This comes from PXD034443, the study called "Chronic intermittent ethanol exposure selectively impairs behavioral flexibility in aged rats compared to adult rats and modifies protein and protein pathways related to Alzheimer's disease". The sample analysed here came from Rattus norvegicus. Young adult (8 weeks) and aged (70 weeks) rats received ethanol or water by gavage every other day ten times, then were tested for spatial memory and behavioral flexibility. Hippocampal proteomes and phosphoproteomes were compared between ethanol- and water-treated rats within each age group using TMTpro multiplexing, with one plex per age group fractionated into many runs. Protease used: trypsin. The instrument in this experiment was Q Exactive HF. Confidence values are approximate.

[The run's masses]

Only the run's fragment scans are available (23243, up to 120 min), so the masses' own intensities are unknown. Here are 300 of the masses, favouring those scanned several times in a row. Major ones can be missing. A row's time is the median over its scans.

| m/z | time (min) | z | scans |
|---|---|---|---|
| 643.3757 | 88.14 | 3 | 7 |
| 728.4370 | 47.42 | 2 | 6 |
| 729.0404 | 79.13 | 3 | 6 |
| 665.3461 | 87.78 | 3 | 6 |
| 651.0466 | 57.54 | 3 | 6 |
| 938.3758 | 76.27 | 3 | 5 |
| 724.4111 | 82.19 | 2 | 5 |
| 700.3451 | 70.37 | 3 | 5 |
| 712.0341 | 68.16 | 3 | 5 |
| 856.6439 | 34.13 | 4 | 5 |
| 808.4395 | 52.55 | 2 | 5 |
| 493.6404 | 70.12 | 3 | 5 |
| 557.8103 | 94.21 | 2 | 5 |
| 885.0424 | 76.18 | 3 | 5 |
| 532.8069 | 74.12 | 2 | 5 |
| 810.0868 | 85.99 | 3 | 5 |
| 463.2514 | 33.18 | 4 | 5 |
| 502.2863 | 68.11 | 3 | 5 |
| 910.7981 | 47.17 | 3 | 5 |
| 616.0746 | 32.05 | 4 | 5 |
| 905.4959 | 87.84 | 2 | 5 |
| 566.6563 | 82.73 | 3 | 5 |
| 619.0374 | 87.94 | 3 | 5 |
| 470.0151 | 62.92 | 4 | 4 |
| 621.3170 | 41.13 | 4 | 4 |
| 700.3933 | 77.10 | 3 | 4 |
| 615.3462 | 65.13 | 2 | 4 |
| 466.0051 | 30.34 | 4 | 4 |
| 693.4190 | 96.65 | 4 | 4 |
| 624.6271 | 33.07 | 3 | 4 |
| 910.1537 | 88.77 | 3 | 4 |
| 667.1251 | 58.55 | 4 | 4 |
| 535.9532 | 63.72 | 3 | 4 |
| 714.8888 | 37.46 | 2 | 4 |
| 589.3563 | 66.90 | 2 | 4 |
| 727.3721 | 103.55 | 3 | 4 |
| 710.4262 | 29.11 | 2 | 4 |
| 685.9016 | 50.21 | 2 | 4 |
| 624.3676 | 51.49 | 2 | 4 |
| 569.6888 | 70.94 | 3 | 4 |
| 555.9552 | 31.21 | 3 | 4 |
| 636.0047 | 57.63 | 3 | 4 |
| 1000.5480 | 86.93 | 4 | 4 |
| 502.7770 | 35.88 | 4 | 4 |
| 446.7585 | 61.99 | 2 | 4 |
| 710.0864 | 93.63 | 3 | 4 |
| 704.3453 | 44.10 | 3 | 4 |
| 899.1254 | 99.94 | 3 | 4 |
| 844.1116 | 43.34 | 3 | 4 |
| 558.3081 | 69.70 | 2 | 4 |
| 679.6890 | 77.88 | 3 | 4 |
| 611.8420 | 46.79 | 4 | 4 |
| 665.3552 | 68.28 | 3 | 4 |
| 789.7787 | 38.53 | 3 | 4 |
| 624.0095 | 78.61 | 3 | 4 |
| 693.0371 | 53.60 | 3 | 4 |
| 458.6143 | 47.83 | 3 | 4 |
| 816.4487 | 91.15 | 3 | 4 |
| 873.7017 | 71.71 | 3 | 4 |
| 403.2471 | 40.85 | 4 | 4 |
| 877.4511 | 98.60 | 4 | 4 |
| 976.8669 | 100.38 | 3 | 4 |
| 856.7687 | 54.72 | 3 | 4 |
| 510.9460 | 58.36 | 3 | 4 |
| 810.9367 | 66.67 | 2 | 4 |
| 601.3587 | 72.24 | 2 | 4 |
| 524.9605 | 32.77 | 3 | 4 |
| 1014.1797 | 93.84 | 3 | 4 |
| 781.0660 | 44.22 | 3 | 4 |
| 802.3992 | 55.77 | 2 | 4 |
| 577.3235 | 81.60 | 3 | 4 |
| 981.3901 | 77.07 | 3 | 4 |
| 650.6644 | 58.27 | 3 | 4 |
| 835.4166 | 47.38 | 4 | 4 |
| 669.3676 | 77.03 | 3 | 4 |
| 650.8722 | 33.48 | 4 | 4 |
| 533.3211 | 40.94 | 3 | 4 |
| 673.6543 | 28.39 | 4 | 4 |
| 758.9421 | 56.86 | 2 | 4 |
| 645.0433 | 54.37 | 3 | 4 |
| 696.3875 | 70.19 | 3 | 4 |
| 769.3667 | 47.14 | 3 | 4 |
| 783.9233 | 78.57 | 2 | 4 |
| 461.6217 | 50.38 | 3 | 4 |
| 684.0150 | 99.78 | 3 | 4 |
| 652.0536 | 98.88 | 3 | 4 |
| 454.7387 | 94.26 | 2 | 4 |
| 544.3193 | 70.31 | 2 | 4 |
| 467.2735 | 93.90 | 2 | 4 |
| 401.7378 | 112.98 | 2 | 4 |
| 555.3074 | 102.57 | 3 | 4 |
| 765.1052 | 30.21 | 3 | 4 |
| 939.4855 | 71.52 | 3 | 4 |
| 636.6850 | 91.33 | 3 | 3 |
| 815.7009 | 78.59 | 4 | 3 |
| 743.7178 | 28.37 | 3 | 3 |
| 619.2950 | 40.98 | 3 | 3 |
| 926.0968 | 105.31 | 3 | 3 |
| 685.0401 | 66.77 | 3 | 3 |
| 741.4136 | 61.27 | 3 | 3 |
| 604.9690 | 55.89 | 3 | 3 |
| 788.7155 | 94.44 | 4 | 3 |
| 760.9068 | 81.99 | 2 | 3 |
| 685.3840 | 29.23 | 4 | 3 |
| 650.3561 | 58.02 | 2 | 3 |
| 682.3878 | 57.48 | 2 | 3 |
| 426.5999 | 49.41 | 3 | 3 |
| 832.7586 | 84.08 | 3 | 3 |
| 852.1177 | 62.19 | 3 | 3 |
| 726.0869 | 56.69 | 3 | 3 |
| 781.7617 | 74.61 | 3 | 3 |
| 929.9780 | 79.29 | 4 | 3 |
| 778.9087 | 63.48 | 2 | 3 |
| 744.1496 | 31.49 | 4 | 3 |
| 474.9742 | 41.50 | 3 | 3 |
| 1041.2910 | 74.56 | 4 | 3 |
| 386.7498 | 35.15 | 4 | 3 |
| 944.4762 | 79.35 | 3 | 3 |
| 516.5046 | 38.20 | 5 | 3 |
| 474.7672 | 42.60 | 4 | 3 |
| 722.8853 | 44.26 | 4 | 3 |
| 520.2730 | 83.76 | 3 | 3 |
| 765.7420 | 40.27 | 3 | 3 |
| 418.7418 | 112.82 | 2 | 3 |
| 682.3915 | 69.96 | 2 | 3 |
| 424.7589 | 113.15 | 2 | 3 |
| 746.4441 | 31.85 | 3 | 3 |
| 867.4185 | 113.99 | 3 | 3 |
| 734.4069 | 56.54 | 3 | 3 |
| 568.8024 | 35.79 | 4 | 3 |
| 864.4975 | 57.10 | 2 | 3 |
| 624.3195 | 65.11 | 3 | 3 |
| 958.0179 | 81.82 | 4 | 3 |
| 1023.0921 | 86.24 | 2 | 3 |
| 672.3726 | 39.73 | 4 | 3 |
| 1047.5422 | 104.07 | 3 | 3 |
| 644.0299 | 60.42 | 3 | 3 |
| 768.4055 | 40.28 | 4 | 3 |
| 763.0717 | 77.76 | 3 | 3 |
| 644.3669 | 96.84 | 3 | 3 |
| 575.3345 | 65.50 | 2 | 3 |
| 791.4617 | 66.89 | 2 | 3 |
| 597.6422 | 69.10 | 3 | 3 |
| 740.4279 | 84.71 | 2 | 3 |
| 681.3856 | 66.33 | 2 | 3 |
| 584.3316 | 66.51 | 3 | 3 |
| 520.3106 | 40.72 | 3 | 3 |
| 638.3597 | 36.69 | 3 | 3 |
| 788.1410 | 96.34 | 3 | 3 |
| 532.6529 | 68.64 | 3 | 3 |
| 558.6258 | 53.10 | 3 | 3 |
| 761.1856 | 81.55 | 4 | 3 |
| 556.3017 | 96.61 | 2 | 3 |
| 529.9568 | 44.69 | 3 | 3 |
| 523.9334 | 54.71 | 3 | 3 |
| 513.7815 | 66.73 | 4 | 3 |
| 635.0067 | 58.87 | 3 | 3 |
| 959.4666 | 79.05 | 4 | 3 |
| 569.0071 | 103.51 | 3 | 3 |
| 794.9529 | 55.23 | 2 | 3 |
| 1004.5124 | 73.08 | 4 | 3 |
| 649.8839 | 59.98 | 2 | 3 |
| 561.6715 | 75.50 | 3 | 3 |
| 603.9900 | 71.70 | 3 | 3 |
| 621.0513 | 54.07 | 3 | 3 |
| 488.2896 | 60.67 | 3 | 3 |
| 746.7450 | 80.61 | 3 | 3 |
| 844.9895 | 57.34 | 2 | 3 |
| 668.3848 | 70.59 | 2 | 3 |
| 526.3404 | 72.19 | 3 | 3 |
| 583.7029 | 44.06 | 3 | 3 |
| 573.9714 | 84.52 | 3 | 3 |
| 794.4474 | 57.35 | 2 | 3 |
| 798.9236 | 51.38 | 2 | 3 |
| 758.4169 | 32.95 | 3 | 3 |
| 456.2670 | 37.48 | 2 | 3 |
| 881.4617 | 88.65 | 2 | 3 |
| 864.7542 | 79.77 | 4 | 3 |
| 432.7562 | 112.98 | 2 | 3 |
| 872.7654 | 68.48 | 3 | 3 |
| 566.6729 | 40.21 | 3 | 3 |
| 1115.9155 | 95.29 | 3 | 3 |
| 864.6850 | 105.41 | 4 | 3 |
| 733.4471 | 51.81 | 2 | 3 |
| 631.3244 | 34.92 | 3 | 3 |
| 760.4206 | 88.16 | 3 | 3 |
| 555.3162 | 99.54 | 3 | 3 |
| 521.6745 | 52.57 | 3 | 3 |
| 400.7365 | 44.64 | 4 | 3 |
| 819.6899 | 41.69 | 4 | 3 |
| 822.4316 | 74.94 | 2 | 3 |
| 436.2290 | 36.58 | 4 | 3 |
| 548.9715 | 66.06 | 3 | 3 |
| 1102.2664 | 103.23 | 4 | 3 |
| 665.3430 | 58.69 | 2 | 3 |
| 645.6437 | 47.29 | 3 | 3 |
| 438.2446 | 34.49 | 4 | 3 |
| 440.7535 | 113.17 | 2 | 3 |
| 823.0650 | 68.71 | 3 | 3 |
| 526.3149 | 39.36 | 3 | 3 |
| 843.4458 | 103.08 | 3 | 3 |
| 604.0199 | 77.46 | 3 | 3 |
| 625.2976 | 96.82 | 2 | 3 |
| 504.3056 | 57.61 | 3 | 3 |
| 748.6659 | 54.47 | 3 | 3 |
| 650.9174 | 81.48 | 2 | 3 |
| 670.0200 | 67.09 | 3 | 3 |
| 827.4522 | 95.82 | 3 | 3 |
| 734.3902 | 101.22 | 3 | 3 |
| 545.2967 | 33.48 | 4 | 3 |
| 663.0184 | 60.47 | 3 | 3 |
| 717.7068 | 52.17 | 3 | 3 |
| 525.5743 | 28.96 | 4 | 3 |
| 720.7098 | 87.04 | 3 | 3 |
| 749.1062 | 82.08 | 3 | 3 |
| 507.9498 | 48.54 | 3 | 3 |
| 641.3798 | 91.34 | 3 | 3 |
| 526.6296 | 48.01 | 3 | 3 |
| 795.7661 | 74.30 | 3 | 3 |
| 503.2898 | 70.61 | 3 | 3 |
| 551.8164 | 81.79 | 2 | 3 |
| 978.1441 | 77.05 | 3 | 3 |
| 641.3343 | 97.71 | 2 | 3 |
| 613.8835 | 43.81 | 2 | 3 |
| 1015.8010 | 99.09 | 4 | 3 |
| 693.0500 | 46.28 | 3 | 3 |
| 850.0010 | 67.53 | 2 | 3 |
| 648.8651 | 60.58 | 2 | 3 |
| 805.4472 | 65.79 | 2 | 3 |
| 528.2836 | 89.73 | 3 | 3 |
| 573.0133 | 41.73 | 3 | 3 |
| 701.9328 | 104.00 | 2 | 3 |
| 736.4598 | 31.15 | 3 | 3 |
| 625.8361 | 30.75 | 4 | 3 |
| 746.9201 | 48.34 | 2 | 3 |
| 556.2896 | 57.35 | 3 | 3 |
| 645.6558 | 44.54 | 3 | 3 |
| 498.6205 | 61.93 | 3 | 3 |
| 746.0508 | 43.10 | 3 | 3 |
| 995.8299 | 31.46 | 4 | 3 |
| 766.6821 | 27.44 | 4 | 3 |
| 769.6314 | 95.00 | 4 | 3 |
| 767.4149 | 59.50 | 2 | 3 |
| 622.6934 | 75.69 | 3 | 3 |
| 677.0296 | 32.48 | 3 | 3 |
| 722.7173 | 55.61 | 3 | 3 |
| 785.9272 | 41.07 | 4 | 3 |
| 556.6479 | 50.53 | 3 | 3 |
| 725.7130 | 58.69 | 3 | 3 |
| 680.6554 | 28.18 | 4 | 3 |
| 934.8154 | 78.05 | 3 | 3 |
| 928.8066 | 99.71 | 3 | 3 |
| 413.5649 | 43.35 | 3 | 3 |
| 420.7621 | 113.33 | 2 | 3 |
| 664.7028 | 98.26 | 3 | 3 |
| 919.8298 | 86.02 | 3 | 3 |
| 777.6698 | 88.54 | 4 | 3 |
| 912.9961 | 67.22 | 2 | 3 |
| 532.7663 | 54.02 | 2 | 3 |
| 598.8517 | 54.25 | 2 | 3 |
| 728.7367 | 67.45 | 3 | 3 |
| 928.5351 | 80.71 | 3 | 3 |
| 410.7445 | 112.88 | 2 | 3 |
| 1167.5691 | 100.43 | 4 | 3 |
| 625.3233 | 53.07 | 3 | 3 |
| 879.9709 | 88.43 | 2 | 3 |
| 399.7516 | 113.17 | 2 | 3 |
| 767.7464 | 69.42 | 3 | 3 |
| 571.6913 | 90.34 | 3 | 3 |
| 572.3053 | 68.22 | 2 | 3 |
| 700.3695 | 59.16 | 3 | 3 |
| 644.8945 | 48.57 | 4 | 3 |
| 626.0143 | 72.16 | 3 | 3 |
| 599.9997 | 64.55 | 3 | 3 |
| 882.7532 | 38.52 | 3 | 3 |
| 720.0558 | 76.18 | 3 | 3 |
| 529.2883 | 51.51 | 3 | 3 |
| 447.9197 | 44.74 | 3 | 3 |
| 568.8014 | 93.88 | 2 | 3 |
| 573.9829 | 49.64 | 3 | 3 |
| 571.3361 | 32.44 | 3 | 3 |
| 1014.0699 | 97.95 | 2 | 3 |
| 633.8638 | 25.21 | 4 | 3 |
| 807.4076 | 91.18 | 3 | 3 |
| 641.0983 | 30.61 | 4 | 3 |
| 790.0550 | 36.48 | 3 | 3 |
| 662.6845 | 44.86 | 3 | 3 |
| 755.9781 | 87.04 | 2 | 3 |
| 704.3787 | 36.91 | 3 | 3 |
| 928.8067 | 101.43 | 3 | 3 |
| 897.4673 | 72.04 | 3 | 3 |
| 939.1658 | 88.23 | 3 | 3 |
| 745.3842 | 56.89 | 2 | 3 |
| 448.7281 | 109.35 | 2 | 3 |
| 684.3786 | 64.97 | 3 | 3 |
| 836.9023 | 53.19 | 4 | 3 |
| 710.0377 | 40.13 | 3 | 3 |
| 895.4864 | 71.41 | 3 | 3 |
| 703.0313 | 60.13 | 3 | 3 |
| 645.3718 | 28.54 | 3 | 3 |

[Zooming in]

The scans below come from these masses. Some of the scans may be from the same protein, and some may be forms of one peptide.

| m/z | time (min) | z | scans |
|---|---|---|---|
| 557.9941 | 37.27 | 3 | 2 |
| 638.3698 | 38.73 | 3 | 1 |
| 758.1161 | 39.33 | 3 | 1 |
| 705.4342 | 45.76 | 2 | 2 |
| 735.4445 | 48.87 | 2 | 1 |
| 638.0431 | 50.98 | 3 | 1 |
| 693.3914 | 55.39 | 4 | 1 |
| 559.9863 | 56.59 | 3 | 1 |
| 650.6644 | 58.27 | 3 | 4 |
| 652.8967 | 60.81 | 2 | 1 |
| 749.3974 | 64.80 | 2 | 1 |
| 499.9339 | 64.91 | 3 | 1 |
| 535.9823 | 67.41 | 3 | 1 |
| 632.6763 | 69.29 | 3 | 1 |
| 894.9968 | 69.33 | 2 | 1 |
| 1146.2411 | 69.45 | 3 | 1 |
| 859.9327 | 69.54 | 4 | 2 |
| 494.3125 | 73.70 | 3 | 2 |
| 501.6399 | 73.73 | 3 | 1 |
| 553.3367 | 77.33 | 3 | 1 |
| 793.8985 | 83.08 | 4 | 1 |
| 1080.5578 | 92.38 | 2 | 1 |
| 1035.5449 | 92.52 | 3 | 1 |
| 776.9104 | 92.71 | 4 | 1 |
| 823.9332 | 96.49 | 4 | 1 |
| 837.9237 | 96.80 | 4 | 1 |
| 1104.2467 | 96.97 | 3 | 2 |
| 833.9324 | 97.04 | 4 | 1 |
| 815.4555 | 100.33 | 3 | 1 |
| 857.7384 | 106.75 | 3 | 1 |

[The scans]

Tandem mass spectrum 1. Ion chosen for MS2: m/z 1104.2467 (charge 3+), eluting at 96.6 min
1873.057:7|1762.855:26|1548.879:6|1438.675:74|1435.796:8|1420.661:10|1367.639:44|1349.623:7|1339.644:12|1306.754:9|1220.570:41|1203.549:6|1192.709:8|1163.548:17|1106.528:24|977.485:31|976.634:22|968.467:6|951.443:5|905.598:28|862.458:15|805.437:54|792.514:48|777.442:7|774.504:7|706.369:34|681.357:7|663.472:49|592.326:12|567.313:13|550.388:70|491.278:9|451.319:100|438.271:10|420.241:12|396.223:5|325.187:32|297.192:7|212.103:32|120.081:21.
Sequences that fit:
  (tmtpro)-DATNVGDEGGFAPNILENSEALELVK(tmtpro) (confidence 0.99)
Explained peaks: 451.319: y1; 1438.675: b12; 550.388: y2; 805.437: b5; 663.472: y3; 792.514: y4; 1367.639: b11; 1220.570: b10; 706.369: b4; 212.103: internal-PN; 325.187: internal-PNI; 977.485: b7; 905.598: y5; 1762.855: b15; 1106.528: b8; 976.634: y6; 120.081: F immonium; 1163.548: b9; 862.458: b6; 567.313: internal-PNILE; 1339.644: a11; 592.326: b3; 420.241: b1; 1420.661: b12-H2O; 438.271: internal-PNIL; 1306.754: y9; 491.278: b2; 1192.709: y8; 1435.796: y10; 777.442: a5; 774.504: y4-H2O; 1349.623: b11-H2O; 1873.057: y14; 681.357: internal-PNILEN; 1203.549: b10-NH3; 1548.879: y11; 396.223: internal-APNI

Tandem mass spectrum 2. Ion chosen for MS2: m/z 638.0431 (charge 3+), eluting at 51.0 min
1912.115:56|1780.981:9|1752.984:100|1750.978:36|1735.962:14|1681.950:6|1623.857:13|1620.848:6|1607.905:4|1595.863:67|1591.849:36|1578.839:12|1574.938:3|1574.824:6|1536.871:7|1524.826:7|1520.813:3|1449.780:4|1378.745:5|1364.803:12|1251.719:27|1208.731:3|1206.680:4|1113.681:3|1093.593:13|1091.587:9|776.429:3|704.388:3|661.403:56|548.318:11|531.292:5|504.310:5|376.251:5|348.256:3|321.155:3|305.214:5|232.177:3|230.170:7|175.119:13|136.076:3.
Sequences that fit:
  (tmtpro)-AGAAEK(tmtpro)DLPLYR (confidence 0.99)
Explained peaks: 1912.115: precursor; 661.403: y5; 1251.719: b7; 175.119: y1; 1364.803: b8; 548.318: y4; 1536.871: y11; 531.292: y4-NH3; 305.214: intact tag; 376.251: b1; 504.310: b3; 776.429: y6; 321.155: y2-NH3; 136.076: Y immonium; 1208.731: y7; 704.388: b5; 1574.938: b10; 348.256: a1

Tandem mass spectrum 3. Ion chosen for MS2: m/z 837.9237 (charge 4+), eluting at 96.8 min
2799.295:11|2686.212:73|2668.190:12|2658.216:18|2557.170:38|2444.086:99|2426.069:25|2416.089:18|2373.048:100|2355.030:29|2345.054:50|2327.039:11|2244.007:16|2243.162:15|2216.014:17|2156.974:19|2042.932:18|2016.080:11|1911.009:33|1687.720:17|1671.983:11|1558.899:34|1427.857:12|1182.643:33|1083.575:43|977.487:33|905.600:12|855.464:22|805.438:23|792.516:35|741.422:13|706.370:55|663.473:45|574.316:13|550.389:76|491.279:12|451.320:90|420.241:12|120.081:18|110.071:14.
Against scan 1, this peptide measures about 37.95 Da heavier. Recurring here: scan 1's b4, b5, b7, y1, y2, y3, y4 and y5. Moved by the same mass: that scan's y14 to 1911.009.
Sequences that fit:
  (tmtpro)-DATNVGDEGGFAPNILENSEALELVK(tmtpro) plus a calcium ion in place of two protons (+37.947 Da), site not determined (confidence 0.90)
Explained peaks: 2373.048: b20; 2444.086: b21; 451.320: y1; 550.389: y2; 2686.212: b23; 706.370: b4; 2345.054: a20; 663.473: y3; 2557.170: b22; 792.516: y4; 977.487: b7; 1911.009: y14; 2355.030: b20-H2O; 2426.069: b21-H2O; 805.438: b5; 2156.974: b18; 120.081: F immonium; 2658.216: a23; 2042.932: b17; 2416.089: a21; 2216.014: a19; 2244.007: b19; 2243.162: y18; 574.316: b3-H2O; 491.279: b2; 2668.190: b23-H2O; 905.600: y5; 420.241: b1; 2799.295: b24

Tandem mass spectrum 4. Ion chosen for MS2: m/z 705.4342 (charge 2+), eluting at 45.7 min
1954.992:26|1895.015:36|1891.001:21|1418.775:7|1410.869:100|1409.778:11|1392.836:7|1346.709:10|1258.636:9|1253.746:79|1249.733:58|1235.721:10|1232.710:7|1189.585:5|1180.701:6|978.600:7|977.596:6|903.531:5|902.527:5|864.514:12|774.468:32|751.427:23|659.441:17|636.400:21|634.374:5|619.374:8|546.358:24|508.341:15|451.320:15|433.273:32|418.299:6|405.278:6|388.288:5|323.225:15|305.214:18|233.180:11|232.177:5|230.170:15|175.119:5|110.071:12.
Sequences that fit:
  (tmtpro)-QLIDQGK(tmtpro) (confidence 0.99)
Explained peaks: 774.468: b4; 433.273: b1; 546.358: b2; 751.427: y4; 636.400: y3; 305.214: intact tag; 659.441: b3; 451.320: y1; 508.341: y2; 864.514: y5; 619.374: y3-NH3; 978.600: y6 iso1; 977.596: y6; 405.278: a1; 903.531: b5 iso1; 902.527: b5

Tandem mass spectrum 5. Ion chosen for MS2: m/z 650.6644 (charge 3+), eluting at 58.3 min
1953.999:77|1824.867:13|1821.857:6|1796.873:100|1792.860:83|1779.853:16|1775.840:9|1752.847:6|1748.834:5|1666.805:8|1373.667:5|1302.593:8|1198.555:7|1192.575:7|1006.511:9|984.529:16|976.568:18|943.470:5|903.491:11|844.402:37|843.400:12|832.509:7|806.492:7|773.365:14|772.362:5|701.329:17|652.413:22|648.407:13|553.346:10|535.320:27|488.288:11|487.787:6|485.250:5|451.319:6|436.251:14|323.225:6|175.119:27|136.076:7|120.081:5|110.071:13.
Sequences that fit:
  (tmtpro)-MVIGM(cam)DVAASEFYR (confidence 0.45)
  (tmtpro)-MVIGMD(cam)VAASEFYR (confidence 0.25)
The site of the modification is ambiguous.
Explained peaks (top candidate): 535.320: b2; 175.119: y1; 701.329: y5; 436.251: b1; 648.407: b3; 843.400: y7; 1775.840: b13; 1302.593: y11; 136.076: Y immonium; 772.362: y6; 485.250: y3; 120.081: F immonium

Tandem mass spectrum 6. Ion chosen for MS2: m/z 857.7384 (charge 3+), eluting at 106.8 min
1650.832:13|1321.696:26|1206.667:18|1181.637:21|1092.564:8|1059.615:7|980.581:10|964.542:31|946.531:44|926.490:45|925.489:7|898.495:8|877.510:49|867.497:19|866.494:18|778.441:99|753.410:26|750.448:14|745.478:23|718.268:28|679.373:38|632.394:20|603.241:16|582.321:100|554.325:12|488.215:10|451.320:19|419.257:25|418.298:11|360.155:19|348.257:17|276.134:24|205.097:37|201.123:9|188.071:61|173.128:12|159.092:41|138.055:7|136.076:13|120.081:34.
Sequences that fit:
  (tmtpro)-NYPVVSIEDPFDQDDWAAW (confidence 0.99)
Explained peaks: 582.321: b2; 778.441: b4; 877.510: b5; 946.531: b6-H2O; 159.092: W immonium; 679.373: b3; 205.097: y1; 120.081: F immonium; 964.542: b6; 718.268: internal-PFDQDD; 1321.696: b9; 419.257: b1; 276.134: y2; 360.155: internal-DPF; 1206.667: b8; 603.241: internal-PFDQD; 750.448: a4; 136.076: Y immonium; 554.325: a2; 173.128: internal-SI-CO; 488.215: internal-PFDQ; 201.123: internal-SI; 1059.615: b7-H2O

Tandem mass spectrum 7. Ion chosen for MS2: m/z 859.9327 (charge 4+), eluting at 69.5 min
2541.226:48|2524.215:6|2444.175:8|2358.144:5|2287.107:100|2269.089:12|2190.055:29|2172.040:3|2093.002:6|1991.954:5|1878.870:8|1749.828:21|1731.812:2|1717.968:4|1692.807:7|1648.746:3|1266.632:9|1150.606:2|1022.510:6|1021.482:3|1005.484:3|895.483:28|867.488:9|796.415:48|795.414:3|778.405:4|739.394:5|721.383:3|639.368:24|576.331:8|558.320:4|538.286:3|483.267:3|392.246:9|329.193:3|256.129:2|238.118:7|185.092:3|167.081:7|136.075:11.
Sequences that fit:
  (tmtpro)-SPSYGVPSAPPTLEGPAEEPFPGGGDGPRPGR (confidence 0.99)
Explained peaks: 2287.107: y23; 796.415: b5; 2190.055: y22; 895.483: b6; 639.368: y6; 1749.828: y18; 2269.089: y23-H2O; 136.075: Y immonium; 1266.632: y13; 392.246: b1; 867.488: a6; 1878.870: y19; 576.331: b3; 1692.807: y17; 238.118: internal-PSA-H2O; 167.081: internal-PS-H2O; 2093.002: y21; 1022.510: y11; 2524.215: y26-H2O; 2358.144: y24; 1991.954: y20; 739.394: b4; 558.320: b3-H2O; 778.405: b5-H2O; 538.286: internal-PPTLE; 2172.040: y22-H2O; 1005.484: y11-NH3; 329.193: y3; 185.092: internal-PS; 721.383: b4-H2O; 1731.812: y18-H2O; 1150.606: b9; 256.129: internal-PSA

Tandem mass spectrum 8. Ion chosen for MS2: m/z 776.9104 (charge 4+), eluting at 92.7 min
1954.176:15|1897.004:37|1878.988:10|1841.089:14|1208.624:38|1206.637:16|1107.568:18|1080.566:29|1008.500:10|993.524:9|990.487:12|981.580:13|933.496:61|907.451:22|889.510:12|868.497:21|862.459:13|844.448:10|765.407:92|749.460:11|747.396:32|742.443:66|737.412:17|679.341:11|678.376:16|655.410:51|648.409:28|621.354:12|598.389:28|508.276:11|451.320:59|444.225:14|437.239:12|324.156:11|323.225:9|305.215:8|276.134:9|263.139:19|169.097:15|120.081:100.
Sequences that fit:
  (tmtpro)-TSQGSPAFQPPEIANGLDTFSGFK(tmtpro) (confidence 0.99)
Explained peaks: 120.081: F immonium; 765.407: b5; 742.443: y4; 933.496: b7; 451.320: y1; 655.410: y3; 1208.624: b9; 1897.004: y15; 747.396: b5-H2O; 1080.566: b8; 598.389: y2; 737.412: a5; 678.376: b4; 169.097: internal-PA; 444.225: internal-PAFQ; 862.459: b6; 621.354: b3; 437.239: internal-PPEI; 889.510: y5; 324.156: internal-PPE; 508.276: internal-PPEIA; 844.448: b6-H2O; 1878.988: y15-H2O; 276.134: internal-FQ; 305.215: intact tag

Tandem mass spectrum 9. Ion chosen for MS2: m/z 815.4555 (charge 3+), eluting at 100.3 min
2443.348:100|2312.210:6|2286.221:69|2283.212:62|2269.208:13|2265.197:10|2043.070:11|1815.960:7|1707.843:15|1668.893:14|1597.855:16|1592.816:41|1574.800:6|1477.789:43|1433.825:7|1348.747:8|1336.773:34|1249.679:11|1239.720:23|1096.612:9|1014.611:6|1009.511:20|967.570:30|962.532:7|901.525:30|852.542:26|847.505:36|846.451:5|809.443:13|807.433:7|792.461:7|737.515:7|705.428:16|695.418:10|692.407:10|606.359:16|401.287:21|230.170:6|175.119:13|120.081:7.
Sequences that fit: unassigned

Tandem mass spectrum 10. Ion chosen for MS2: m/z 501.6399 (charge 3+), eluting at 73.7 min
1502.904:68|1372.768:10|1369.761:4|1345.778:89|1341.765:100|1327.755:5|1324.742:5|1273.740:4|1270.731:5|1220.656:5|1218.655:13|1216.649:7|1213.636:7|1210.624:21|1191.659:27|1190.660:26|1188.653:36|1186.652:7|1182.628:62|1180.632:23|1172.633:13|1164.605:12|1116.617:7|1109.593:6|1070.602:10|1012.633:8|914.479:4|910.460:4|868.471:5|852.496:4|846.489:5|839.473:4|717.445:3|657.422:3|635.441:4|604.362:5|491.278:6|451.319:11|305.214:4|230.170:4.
Sequences that fit:
  (tmtpro)-GELLEAIK(tmtpro) and a sodium ion in place of a proton (+21.982 Da), position not fixed by the fragments (confidence 0.40)
Explained peaks: 1502.904: precursor; 451.319: y1; 1012.633: y6; 491.278: b2; 868.471: b5; 604.362: b3; 305.214: intact tag; 635.441: y3; 717.445: b4

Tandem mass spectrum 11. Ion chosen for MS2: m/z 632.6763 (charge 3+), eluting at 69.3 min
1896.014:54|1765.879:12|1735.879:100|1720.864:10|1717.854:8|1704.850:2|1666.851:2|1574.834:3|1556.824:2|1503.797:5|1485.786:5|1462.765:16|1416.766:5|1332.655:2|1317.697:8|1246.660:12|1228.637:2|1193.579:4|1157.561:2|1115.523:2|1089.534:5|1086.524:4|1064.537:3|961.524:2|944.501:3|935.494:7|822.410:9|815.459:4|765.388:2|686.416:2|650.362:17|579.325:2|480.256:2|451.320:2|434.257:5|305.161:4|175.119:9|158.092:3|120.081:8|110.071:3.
Sequences that fit:
  (tmtpro)-ELREELGDAVSAFR (confidence 0.99)
Explained peaks: 1896.014: precursor; 650.362: y6; 1462.765: y13; 1246.660: b8; 175.119: y1; 822.410: y8; 1317.697: b9; 120.081: F immonium; 935.494: y9; 1503.797: b11; 1485.786: b11-H2O; 434.257: b1; 1416.766: b10; 1193.579: y11; 305.161: y2-NH3; 815.459: b4-NH3; 1064.537: y10; 944.501: b5-NH3; 1574.834: b12; 158.092: y1-NH3; 480.256: y4; 686.416: b3-NH3; 1556.824: b12-H2O; 765.388: y7; 961.524: b5; 579.325: y5; 1332.655: y12-NH3

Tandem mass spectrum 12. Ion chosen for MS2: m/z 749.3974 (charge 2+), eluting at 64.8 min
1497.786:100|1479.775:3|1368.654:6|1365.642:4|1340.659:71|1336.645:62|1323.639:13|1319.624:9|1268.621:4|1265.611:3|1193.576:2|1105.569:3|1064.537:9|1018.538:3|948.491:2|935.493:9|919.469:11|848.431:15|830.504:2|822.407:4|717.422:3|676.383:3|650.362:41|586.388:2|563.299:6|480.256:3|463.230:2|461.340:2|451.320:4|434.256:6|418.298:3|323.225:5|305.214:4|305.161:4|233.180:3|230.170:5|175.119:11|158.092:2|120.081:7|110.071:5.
Compared with scan 11, the neutral mass is about 398.23 Da lighter. Shared peaks include scan 11's b1, y1, y4, y6, y8, y9 and y10. Shifted by that mass: that scan's b5 to 563.299 (b2 here), b8 to 848.431 (b5 here), b9 to 919.469 (b6 here), b10 to 1018.538 (b7 here), b11 to 1105.569 (b8 here).
Sequences that fit:
  (tmtpro)-EELGDAVSAFR (confidence 0.99)
Explained peaks: 1497.786: precursor; 650.362: y6; 848.431: b5; 175.119: y1; 919.469: b6; 1064.537: y10; 935.493: y9; 120.081: F immonium; 563.299: b2; 434.256: b1; 822.407: y8; 305.161: y2-NH3; 305.214: intact tag; 1018.538: b7; 676.383: b3; 1105.569: b8; 480.256: y4; 158.092: y1-NH3; 463.230: y4-NH3

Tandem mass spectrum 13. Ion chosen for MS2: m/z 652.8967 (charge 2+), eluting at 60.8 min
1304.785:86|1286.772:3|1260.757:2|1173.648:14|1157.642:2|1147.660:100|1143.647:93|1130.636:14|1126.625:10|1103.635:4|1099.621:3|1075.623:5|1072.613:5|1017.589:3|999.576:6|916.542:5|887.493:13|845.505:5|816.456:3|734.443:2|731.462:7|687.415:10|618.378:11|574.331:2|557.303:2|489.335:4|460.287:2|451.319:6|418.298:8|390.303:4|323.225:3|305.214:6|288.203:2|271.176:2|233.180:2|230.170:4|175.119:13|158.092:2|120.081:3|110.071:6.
Sequences that fit:
  (tmtpro)-IAELNATIR (confidence 0.99)
Explained peaks: 1304.785: precursor; 175.119: y1; 887.493: y8; 618.378: b3; 687.415: y6; 418.298: b1; 731.462: b4; 305.214: intact tag; 999.576: b7-H2O; 845.505: b5; 916.542: b6; 390.303: a1; 489.335: b2; 1017.589: b7; 816.456: y7; 271.176: y2-NH3; 557.303: y5-NH3; 158.092: y1-NH3; 574.331: y5; 460.287: y4; 288.203: y2

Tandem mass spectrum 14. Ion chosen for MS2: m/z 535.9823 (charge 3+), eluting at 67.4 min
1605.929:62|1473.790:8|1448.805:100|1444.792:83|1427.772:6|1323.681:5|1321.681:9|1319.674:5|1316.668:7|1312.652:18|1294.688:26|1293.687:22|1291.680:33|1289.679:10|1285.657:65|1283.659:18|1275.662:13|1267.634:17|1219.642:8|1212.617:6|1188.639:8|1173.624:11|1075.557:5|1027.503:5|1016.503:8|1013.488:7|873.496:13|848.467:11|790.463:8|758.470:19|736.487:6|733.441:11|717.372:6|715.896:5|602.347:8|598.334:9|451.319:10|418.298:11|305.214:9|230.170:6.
Sequences that fit:
  (tmtpro)-ILSDDTALK(tmtpro), carrying a sodium ion in place of a proton (+21.982 Da) at an undetermined site (confidence 0.40)
Explained peaks: 1605.929: precursor; 873.496: y5; 733.441: b4; 418.298: b1; 451.319: y1; 305.214: intact tag; 1188.639: y8; 736.487: y4; 1075.557: y7

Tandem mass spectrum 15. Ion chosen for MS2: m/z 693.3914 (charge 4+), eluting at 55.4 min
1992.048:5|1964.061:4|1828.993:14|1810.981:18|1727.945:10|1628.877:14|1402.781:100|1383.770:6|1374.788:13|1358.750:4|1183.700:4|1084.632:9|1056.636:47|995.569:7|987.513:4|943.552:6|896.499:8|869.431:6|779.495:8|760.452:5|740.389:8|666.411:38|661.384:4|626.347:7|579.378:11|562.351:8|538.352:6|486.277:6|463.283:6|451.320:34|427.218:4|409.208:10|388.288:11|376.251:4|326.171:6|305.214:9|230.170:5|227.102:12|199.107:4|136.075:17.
Sequences that fit:
  (tmtpro)-ASYNETK(tmtpro)PEVTYISQK(tmtpro) (confidence 0.99)
Explained peaks: 1402.781: b7; 666.411: y3; 451.320: y1; 1810.981: b11-H2O; 136.075: Y immonium; 1628.877: b9; 1828.993: b11; 1374.788: a7; 227.102: internal-PE; 579.378: y2; 1727.945: b10; 305.214: intact tag; 779.495: y4; 740.389: b4; 562.351: y2-NH3; 626.347: b3; 869.431: b5; 326.171: internal-PEV; 463.283: b2; 760.452: internal-ETK(tmtpro)P; 1992.048: b12; 376.251: b1; 427.218: internal-PEVT; 1964.061: a12; 199.107: internal-PE-CO

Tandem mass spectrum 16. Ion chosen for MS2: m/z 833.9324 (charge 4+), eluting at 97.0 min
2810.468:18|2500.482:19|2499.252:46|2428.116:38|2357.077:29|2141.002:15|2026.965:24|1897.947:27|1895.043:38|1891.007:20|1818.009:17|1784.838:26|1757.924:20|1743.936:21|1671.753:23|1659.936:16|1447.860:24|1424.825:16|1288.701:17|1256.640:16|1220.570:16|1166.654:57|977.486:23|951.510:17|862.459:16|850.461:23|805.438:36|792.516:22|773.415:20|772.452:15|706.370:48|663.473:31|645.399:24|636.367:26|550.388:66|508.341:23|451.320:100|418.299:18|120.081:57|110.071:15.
Sequences that fit: none found

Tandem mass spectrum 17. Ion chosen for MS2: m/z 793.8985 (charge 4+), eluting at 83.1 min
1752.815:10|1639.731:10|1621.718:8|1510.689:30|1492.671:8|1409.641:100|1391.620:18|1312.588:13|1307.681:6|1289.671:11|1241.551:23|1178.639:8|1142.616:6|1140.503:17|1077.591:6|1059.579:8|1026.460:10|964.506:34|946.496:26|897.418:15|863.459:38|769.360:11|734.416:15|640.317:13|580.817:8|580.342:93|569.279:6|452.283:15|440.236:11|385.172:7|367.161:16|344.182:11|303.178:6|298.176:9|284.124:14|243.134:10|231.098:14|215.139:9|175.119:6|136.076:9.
Sequences that fit:
  (tmtpro)-FQPGETLTEILETPATNEQEAEHQR (confidence 0.99)
Explained peaks: 1409.641: y12; 580.342: b2; 863.459: b5; 964.506: b6; 1510.689: y13; 946.496: b6-H2O; 1241.551: y10; 1391.620: y12-H2O; 1140.503: y9; 734.416: b4; 452.283: b1; 897.418: y7; 284.124: internal-PGE; 231.098: internal-ET; 1312.588: y11; 640.317: y5; 769.360: y6; 344.182: internal-ETL; 440.236: y3; 1289.671: b9-H2O; 1026.460: y8; 1639.731: y14; 1752.815: y15; 243.134: internal-EI; 215.139: internal-TL; 1492.671: y13-H2O; 1621.718: y14-H2O; 1178.639: b8; 1059.579: b7-H2O; 385.172: internal-PGET; 175.119: y1; 1077.591: b7; 1307.681: b9; 569.279: y4; 303.178: y2

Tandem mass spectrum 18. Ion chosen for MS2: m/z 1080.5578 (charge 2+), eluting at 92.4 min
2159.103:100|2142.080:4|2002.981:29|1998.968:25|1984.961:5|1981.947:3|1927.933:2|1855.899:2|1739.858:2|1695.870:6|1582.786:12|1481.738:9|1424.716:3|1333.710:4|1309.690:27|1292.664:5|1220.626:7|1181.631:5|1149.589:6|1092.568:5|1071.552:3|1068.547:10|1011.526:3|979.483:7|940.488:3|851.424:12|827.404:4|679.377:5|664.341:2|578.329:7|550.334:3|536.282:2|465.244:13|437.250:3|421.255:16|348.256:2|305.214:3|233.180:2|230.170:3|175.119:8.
Sequences that fit:
  (tmtpro)-C(cam)ITGDQLGALYQDFVR (confidence 0.99)
Explained peaks: 1309.690: y11; 421.255: y3; 465.244: b1; 851.424: b5; 1582.786: y14; 1068.547: y9; 1481.738: y13; 175.119: y1; 1220.626: b9; 979.483: b6; 578.329: b2; 1695.870: y15; 1149.589: b8; 1292.664: y11-NH3; 1181.631: y10; 679.377: b3; 1092.568: b7; 827.404: y6; 1333.710: b10; 940.488: y7; 550.334: a2; 1071.552: precursor-H2O^2; 305.214: intact tag; 1424.716: y12; 437.250: a1; 1011.526: y8; 664.341: y5; 536.282: y4; 1739.858: b13

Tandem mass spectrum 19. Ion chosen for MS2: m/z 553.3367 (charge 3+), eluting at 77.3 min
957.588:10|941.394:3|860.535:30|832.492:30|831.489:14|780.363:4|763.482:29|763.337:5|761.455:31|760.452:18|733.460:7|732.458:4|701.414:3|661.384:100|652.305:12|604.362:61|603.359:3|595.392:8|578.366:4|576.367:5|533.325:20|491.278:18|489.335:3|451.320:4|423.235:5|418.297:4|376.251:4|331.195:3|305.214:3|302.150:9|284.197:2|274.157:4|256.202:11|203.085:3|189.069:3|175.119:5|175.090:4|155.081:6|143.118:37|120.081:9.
Sequences that fit:
  (tmtpro)-LDAPPPPAPPLLR (confidence 0.99)
Explained peaks: 604.362: b3; 860.535: y8; 763.482: y7; 533.325: b2; 957.588: y9; 595.392: y5; 175.119: y1; 576.367: a3; 418.297: b1; 578.366: y5-NH3; 305.214: intact tag; 701.414: b4

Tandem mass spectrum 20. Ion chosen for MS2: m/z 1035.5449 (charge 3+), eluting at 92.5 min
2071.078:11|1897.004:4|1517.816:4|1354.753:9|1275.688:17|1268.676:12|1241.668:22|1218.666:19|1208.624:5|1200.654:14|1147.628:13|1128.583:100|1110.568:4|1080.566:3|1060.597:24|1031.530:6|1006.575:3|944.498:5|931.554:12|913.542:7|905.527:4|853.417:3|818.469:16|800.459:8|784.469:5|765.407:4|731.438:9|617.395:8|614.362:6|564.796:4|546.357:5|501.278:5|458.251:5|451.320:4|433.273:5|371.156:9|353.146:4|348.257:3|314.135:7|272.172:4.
The same neutral mass as scan 8, at another charge and at about the same time. Recurring here: that scan's b5, b8, b9, y1 and y15.
Sequences that fit:
  (tmtpro)-TSQGSPAFQPPEIANGLDTFSGFK(tmtpro) (confidence 0.90)
Explained peaks: 1218.666: y8; 1275.688: y9; 1200.654: y8-H2O; 1208.624: b9; 1897.004: y15; 765.407: b5; 451.320: y1; 1080.566: b8

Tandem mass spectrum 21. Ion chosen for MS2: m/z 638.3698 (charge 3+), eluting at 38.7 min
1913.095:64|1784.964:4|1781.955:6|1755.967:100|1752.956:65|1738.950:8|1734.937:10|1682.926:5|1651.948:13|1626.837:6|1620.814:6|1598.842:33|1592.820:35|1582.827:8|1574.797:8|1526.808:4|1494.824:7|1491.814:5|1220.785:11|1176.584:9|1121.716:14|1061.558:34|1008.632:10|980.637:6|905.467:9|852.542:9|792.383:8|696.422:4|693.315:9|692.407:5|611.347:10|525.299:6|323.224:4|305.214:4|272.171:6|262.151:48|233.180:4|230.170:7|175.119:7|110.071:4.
Sequences that fit:
  (tmtpro)-K(tmtpro)DGVLVSTQDSR (confidence 0.99)
Explained peaks: 1913.095: precursor; 262.151: y2; 1061.558: y10; 1121.716: b5; 1651.948: b10; 1220.785: b6; 1008.632: b4; 852.542: b2; 905.467: y8; 693.315: y6; 1176.584: y11; 792.383: y7; 175.119: y1; 980.637: a4; 305.214: intact tag; 696.422: b8-NH3^2

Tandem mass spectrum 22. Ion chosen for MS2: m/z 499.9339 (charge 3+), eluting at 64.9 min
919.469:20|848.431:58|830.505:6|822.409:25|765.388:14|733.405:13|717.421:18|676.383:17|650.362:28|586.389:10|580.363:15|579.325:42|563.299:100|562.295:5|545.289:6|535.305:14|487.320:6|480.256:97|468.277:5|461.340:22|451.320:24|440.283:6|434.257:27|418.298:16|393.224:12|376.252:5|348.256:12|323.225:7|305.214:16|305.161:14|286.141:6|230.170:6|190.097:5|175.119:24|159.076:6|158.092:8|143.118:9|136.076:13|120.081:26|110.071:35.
Same neutral mass as scan 12, in a different charge state and at about the same time. The peaks in common include scan 12's b2, b3, b5, b6, y1, y4, y6 and y8.
Sequences that fit:
  (tmtpro)-EELGDAVSAFR (confidence 0.99)
Explained peaks: 563.299: b2; 480.256: y4; 848.431: b5; 579.325: y5; 650.362: y6; 434.257: b1; 120.081: F immonium; 822.409: y8; 175.119: y1; 919.469: b6; 676.383: b3; 305.214: intact tag; 765.388: y7; 305.161: y2-NH3; 535.305: a2; 733.405: b4; 393.224: y3; 158.092: y1-NH3; 286.141: internal-LGD; 159.076: internal-SA; 545.289: b2-H2O; 562.295: y5-NH3

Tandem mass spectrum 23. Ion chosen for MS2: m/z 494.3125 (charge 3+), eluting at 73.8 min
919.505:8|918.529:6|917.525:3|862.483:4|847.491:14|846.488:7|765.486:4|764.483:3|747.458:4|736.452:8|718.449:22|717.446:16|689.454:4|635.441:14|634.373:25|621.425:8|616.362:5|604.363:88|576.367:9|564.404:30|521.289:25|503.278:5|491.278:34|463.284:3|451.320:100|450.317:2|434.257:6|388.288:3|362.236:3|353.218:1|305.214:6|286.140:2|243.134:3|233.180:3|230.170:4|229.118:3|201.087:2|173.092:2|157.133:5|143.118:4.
Sequences that fit:
  (tmtpro)-GELLEAIK(tmtpro) (confidence 0.99)
Explained peaks: 451.320: y1; 604.363: b3; 491.278: b2; 564.404: y2; 717.446: b4; 635.441: y3; 576.367: a3; 846.488: b5; 305.214: intact tag; 747.458: y4-NH3; 689.454: a4; 243.134: internal-EL; 764.483: y4; 463.284: a2; 917.525: b6; 362.236: b1; 173.092: internal-EA-CO; 201.087: internal-EA

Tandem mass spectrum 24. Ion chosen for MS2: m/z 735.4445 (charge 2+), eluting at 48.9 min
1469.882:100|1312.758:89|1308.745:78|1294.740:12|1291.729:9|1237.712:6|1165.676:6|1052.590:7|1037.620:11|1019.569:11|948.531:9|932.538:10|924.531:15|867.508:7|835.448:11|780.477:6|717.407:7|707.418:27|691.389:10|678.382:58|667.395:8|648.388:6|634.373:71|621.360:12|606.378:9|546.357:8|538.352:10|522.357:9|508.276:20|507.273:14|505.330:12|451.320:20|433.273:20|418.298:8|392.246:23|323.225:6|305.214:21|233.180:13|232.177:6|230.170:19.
Sequences that fit:
  (tmtpro)-QIGSLESK(tmtpro) (confidence 0.99)
Explained peaks: 1469.882: precursor; 305.214: intact tag; 451.320: y1; 433.273: b1; 924.531: y6; 1019.569: b7; 1037.620: y7; 932.538: b6; 538.352: y2; 546.357: b2; 667.395: y3; 867.508: y5; 780.477: y4

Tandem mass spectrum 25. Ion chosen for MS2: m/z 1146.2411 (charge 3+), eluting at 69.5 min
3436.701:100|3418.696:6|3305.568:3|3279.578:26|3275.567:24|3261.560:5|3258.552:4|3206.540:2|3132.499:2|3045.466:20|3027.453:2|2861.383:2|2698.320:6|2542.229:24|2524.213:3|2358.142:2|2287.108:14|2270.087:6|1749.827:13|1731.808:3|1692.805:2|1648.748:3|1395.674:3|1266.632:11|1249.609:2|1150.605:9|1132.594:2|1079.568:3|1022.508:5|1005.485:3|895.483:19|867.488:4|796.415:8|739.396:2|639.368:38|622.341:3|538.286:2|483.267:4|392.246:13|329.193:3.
Same neutral mass as scan 7, in a different charge state and at about the same time. Recurring here: scan 7's y3, y6, y11, y13, y17, y18, y23 and y24.
Sequences that fit:
  (tmtpro)-SPSYGVPSAPPTLEGPAEEPFPGGGDGPRPGR (confidence 0.90)
Explained peaks: 3436.701: precursor; 639.368: y6; 2542.229: y26; 3045.466: y31; 895.483: b6; 2287.108: y23; 1749.827: y18; 392.246: b1; 1266.632: y13; 1150.605: b9; 796.415: b5; 2270.087: y23-NH3; 2698.320: y28; 1022.508: y11; 867.488: a6; 329.193: y3; 1395.674: y14; 2524.213: y26-H2O; 1731.808: y18-H2O; 1005.485: y11-NH3; 1079.568: b8; 622.341: y6-NH3; 739.396: b4; 1692.805: y17; 2861.383: y29; 538.286: internal-PPTLE; 1249.609: y13-NH3; 2358.142: y24; 1132.594: b9-H2O; 3027.453: y31-H2O

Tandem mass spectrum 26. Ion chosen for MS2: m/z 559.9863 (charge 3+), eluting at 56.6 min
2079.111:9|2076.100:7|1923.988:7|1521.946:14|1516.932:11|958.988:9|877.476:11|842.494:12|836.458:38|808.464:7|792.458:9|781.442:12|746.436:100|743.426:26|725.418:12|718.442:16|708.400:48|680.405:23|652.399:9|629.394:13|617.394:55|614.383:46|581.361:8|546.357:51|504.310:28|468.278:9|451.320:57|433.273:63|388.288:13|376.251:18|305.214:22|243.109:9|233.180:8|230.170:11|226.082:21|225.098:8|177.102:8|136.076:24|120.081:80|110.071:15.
Sequences that fit:
  (tmtpro)-AQGFQVEYK(tmtpro) (confidence 0.99)
Explained peaks: 120.081: F immonium; 451.320: y1; 708.400: b4; 614.383: y2; 836.458: b5; 504.310: b2; 743.426: y3; 136.076: Y immonium; 680.405: a4; 305.214: intact tag; 376.251: b1; 725.418: y3-H2O; 842.494: y4; 808.464: a5

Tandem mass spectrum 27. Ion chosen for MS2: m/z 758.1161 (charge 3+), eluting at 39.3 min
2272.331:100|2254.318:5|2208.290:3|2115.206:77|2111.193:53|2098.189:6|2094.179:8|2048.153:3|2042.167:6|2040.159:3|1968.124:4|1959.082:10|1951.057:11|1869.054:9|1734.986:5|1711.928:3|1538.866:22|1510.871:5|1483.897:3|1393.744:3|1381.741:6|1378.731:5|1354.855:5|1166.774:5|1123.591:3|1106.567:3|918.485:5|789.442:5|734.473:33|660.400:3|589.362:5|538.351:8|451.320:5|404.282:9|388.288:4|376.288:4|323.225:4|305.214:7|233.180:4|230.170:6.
Sequences that fit:
  (tmtpro)-VGQAEESTK(tmtpro)PVSK(tmtpro) (confidence 0.99)
Explained peaks: 2272.331: precursor; 734.473: y4; 1538.866: b9; 404.282: b1; 1869.054: y12; 538.351: y2; 305.214: intact tag; 1510.871: a9; 1734.986: b11; 451.320: y1; 1354.855: y7; 918.485: b6; 789.442: b5; 1166.774: y5; 589.362: b3; 376.288: a1; 660.400: b4; 1106.567: b8; 1483.897: y8

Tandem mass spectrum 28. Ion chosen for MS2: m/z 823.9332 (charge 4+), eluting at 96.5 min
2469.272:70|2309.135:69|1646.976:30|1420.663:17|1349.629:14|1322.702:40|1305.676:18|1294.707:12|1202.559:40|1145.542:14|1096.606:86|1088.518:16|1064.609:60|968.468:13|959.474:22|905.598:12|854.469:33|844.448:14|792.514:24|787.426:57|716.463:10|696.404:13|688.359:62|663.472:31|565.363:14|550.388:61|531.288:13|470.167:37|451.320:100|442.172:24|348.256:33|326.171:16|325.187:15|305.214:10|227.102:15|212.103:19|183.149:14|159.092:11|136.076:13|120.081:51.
Compared with scan 1, this peptide measures about 18.01 Da lighter. The peaks in common include that scan's y1, y2, y3, y4 and y5. Moved by the same mass: scan 1's b4 to 688.359, b5 to 787.426, b6 to 844.448, b7 to 959.474, b8 to 1088.518.
Sequences that fit:
  (tmtpro)-DAT(-h2o)NVGDEGGFAPNILENSEALELVK(tmtpro) (confidence 0.60)
  (tmtpro)-D(-h2o)ATNVGDEGGFAPNILENSEALELVK(tmtpro) (confidence 0.30)
The site of the modification is ambiguous.
Explained peaks (top candidate): 451.320: y1; 688.359: b4; 550.388: y2; 787.426: b5; 120.081: F immonium; 1202.559: b10; 663.472: y3; 792.514: y4; 959.474: b7; 212.103: internal-PN; 1420.663: b12; 1088.518: b8; 325.187: internal-PNI; 1349.629: b11; 1145.542: b9; 844.448: b6; 905.598: y5; 305.214: intact tag

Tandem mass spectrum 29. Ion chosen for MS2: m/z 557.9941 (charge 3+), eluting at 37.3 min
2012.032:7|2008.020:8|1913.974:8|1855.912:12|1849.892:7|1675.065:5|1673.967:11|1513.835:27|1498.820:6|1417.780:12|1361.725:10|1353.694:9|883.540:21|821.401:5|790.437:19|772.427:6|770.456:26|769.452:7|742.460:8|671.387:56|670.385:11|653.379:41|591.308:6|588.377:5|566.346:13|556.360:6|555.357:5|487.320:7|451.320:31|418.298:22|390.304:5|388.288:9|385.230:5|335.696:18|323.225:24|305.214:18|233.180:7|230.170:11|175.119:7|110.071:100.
Sequences that fit:
  (tmtpro)-LHDVLHSDK(tmtpro) (confidence 0.99)
Explained peaks: 110.071: H immonium; 653.379: y3; 451.320: y1; 418.298: b1; 790.437: y4; 305.214: intact tag; 335.696: b3^2; 566.346: y2; 670.385: b3; 769.452: b4; 772.427: y4-H2O; 555.357: b2; 385.230: b4^2; 390.304: a1

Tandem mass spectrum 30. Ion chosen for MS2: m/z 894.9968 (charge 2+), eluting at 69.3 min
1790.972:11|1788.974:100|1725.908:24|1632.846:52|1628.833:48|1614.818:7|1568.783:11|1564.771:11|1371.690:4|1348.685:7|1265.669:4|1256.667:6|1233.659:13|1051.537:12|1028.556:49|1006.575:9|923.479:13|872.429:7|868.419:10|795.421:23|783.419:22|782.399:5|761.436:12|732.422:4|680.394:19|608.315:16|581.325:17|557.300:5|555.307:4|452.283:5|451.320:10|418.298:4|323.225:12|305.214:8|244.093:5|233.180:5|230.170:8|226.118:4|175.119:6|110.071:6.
Sequences that fit:
  (tmtpro)-IDIDPEETVK(tmtpro) with a sodium ion in place of a proton (+21.982 Da); the site is not settled (confidence 0.40)
Explained peaks: 1788.974: precursor; 1028.556: y6; 761.436: b4; 451.320: y1; 305.214: intact tag; 1256.667: y8; 418.298: b1; 1371.690: y9

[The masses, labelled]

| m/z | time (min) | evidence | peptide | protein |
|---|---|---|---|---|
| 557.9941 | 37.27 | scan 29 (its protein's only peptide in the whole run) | (tmtpro)-LHDVLHSDK(tmtpro) | Cdk5 (rests on one peptide) |
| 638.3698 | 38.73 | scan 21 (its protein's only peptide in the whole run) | (tmtpro)-K(tmtpro)DGVLVSTQDSR | Robo1 (rests on one peptide) |
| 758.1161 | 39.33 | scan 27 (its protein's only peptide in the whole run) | (tmtpro)-VGQAEESTK(tmtpro)PVSK(tmtpro) | Nup214 (rests on one peptide) |
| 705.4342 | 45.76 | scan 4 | (tmtpro)-QLIDQGK(tmtpro) | Pgm2 |
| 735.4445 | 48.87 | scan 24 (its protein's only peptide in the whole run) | (tmtpro)-QIGSLESK(tmtpro) | Kcnn3 (rests on one peptide) |
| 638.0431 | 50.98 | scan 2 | (tmtpro)-AGAAEK(tmtpro)DLPLYR | Eno2 |
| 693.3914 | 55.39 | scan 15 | (tmtpro)-ASYNETK(tmtpro)PEVTYISQK(tmtpro) | Tex2 |
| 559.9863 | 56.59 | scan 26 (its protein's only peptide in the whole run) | (tmtpro)-AQGFQVEYK(tmtpro) | Stau1 (rests on one peptide) |
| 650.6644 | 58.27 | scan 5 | (tmtpro)-MVIGM(cam)DVAASEFYR (only a guess) | Eno2, if the peptide is right |
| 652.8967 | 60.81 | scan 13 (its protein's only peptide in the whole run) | (tmtpro)-IAELNATIR | Jakmip2 (rests on one peptide) |
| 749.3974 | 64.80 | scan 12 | (tmtpro)-EELGDAVSAFR | Nudt16 |
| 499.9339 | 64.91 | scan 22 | (tmtpro)-EELGDAVSAFR | Nudt16 |
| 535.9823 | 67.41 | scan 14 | (tmtpro)-ILSDDTALK(tmtpro) plus a sodium ion in place of a proton (+21.982 Da), site not determined (only a guess) | Rad23b, if the peptide is right |
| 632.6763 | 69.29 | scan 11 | (tmtpro)-ELREELGDAVSAFR | Nudt16 |
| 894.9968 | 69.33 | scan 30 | (tmtpro)-IDIDPEETVK(tmtpro), carrying a sodium ion in place of a proton (+21.982 Da) at an undetermined site (only a guess) | Rad23b, if the peptide is right |
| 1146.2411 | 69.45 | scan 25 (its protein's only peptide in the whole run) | (tmtpro)-SPSYGVPSAPPTLEGPAEEPFPGGGDGPRPGR | Slc25a46 (rests on one peptide) |
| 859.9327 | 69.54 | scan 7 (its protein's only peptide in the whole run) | (tmtpro)-SPSYGVPSAPPTLEGPAEEPFPGGGDGPRPGR | Slc25a46 (rests on one peptide) |
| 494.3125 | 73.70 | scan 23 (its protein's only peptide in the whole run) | (tmtpro)-GELLEAIK(tmtpro) | Sod2 (rests on one peptide) |
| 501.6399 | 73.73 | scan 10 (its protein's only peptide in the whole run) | (tmtpro)-GELLEAIK(tmtpro) and a sodium ion in place of a proton (+21.982 Da), position not fixed by the fragments (only a guess) | Sod2, if the peptide is right (rests on one peptide) |
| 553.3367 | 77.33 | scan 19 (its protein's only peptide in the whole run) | (tmtpro)-LDAPPPPAPPLLR | Sort1 (rests on one peptide) |
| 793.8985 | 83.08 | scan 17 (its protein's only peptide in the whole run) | (tmtpro)-FQPGETLTEILETPATNEQEAEHQR | Iqgap1 (rests on one peptide) |
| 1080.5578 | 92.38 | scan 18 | (tmtpro)-C(cam)ITGDQLGALYQDFVR | Eno2 |
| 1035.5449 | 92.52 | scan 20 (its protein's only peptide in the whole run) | (tmtpro)-TSQGSPAFQPPEIANGLDTFSGFK(tmtpro) | Stk11 (rests on one peptide) |
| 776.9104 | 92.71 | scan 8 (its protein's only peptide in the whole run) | (tmtpro)-TSQGSPAFQPPEIANGLDTFSGFK(tmtpro) | Stk11 (rests on one peptide) |
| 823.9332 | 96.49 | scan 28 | (tmtpro)-DAT(-h2o)NVGDEGGFAPNILENSEALELVK(tmtpro) (site uncertain) | Eno2 |
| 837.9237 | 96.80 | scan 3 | (tmtpro)-DATNVGDEGGFAPNILENSEALELVK(tmtpro) with a calcium ion in place of two protons (+37.947 Da); the site is not settled | Eno2 |
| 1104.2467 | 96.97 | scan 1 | (tmtpro)-DATNVGDEGGFAPNILENSEALELVK(tmtpro) | Eno2 |
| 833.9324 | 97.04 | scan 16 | unknown | - |
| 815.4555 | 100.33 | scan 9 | unknown | - |
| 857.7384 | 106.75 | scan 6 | (tmtpro)-NYPVVSIEDPFDQDDWAAW | Eno2 |

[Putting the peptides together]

- Scans 1, 2, 3, 6, 18 and 28: 4 peptides of Gamma-enolase (Eno2, P07323). These scans cover residues 121-132, 203-228 and 270-304 of its 434 residues. Scan 5 may belong here too.
- Scans 11, 12 and 22: 2 peptides of U8 snoRNA-decapping enzyme (Nudt16, G3V7P6). These scans cover residues 99-112 of its 218 residues.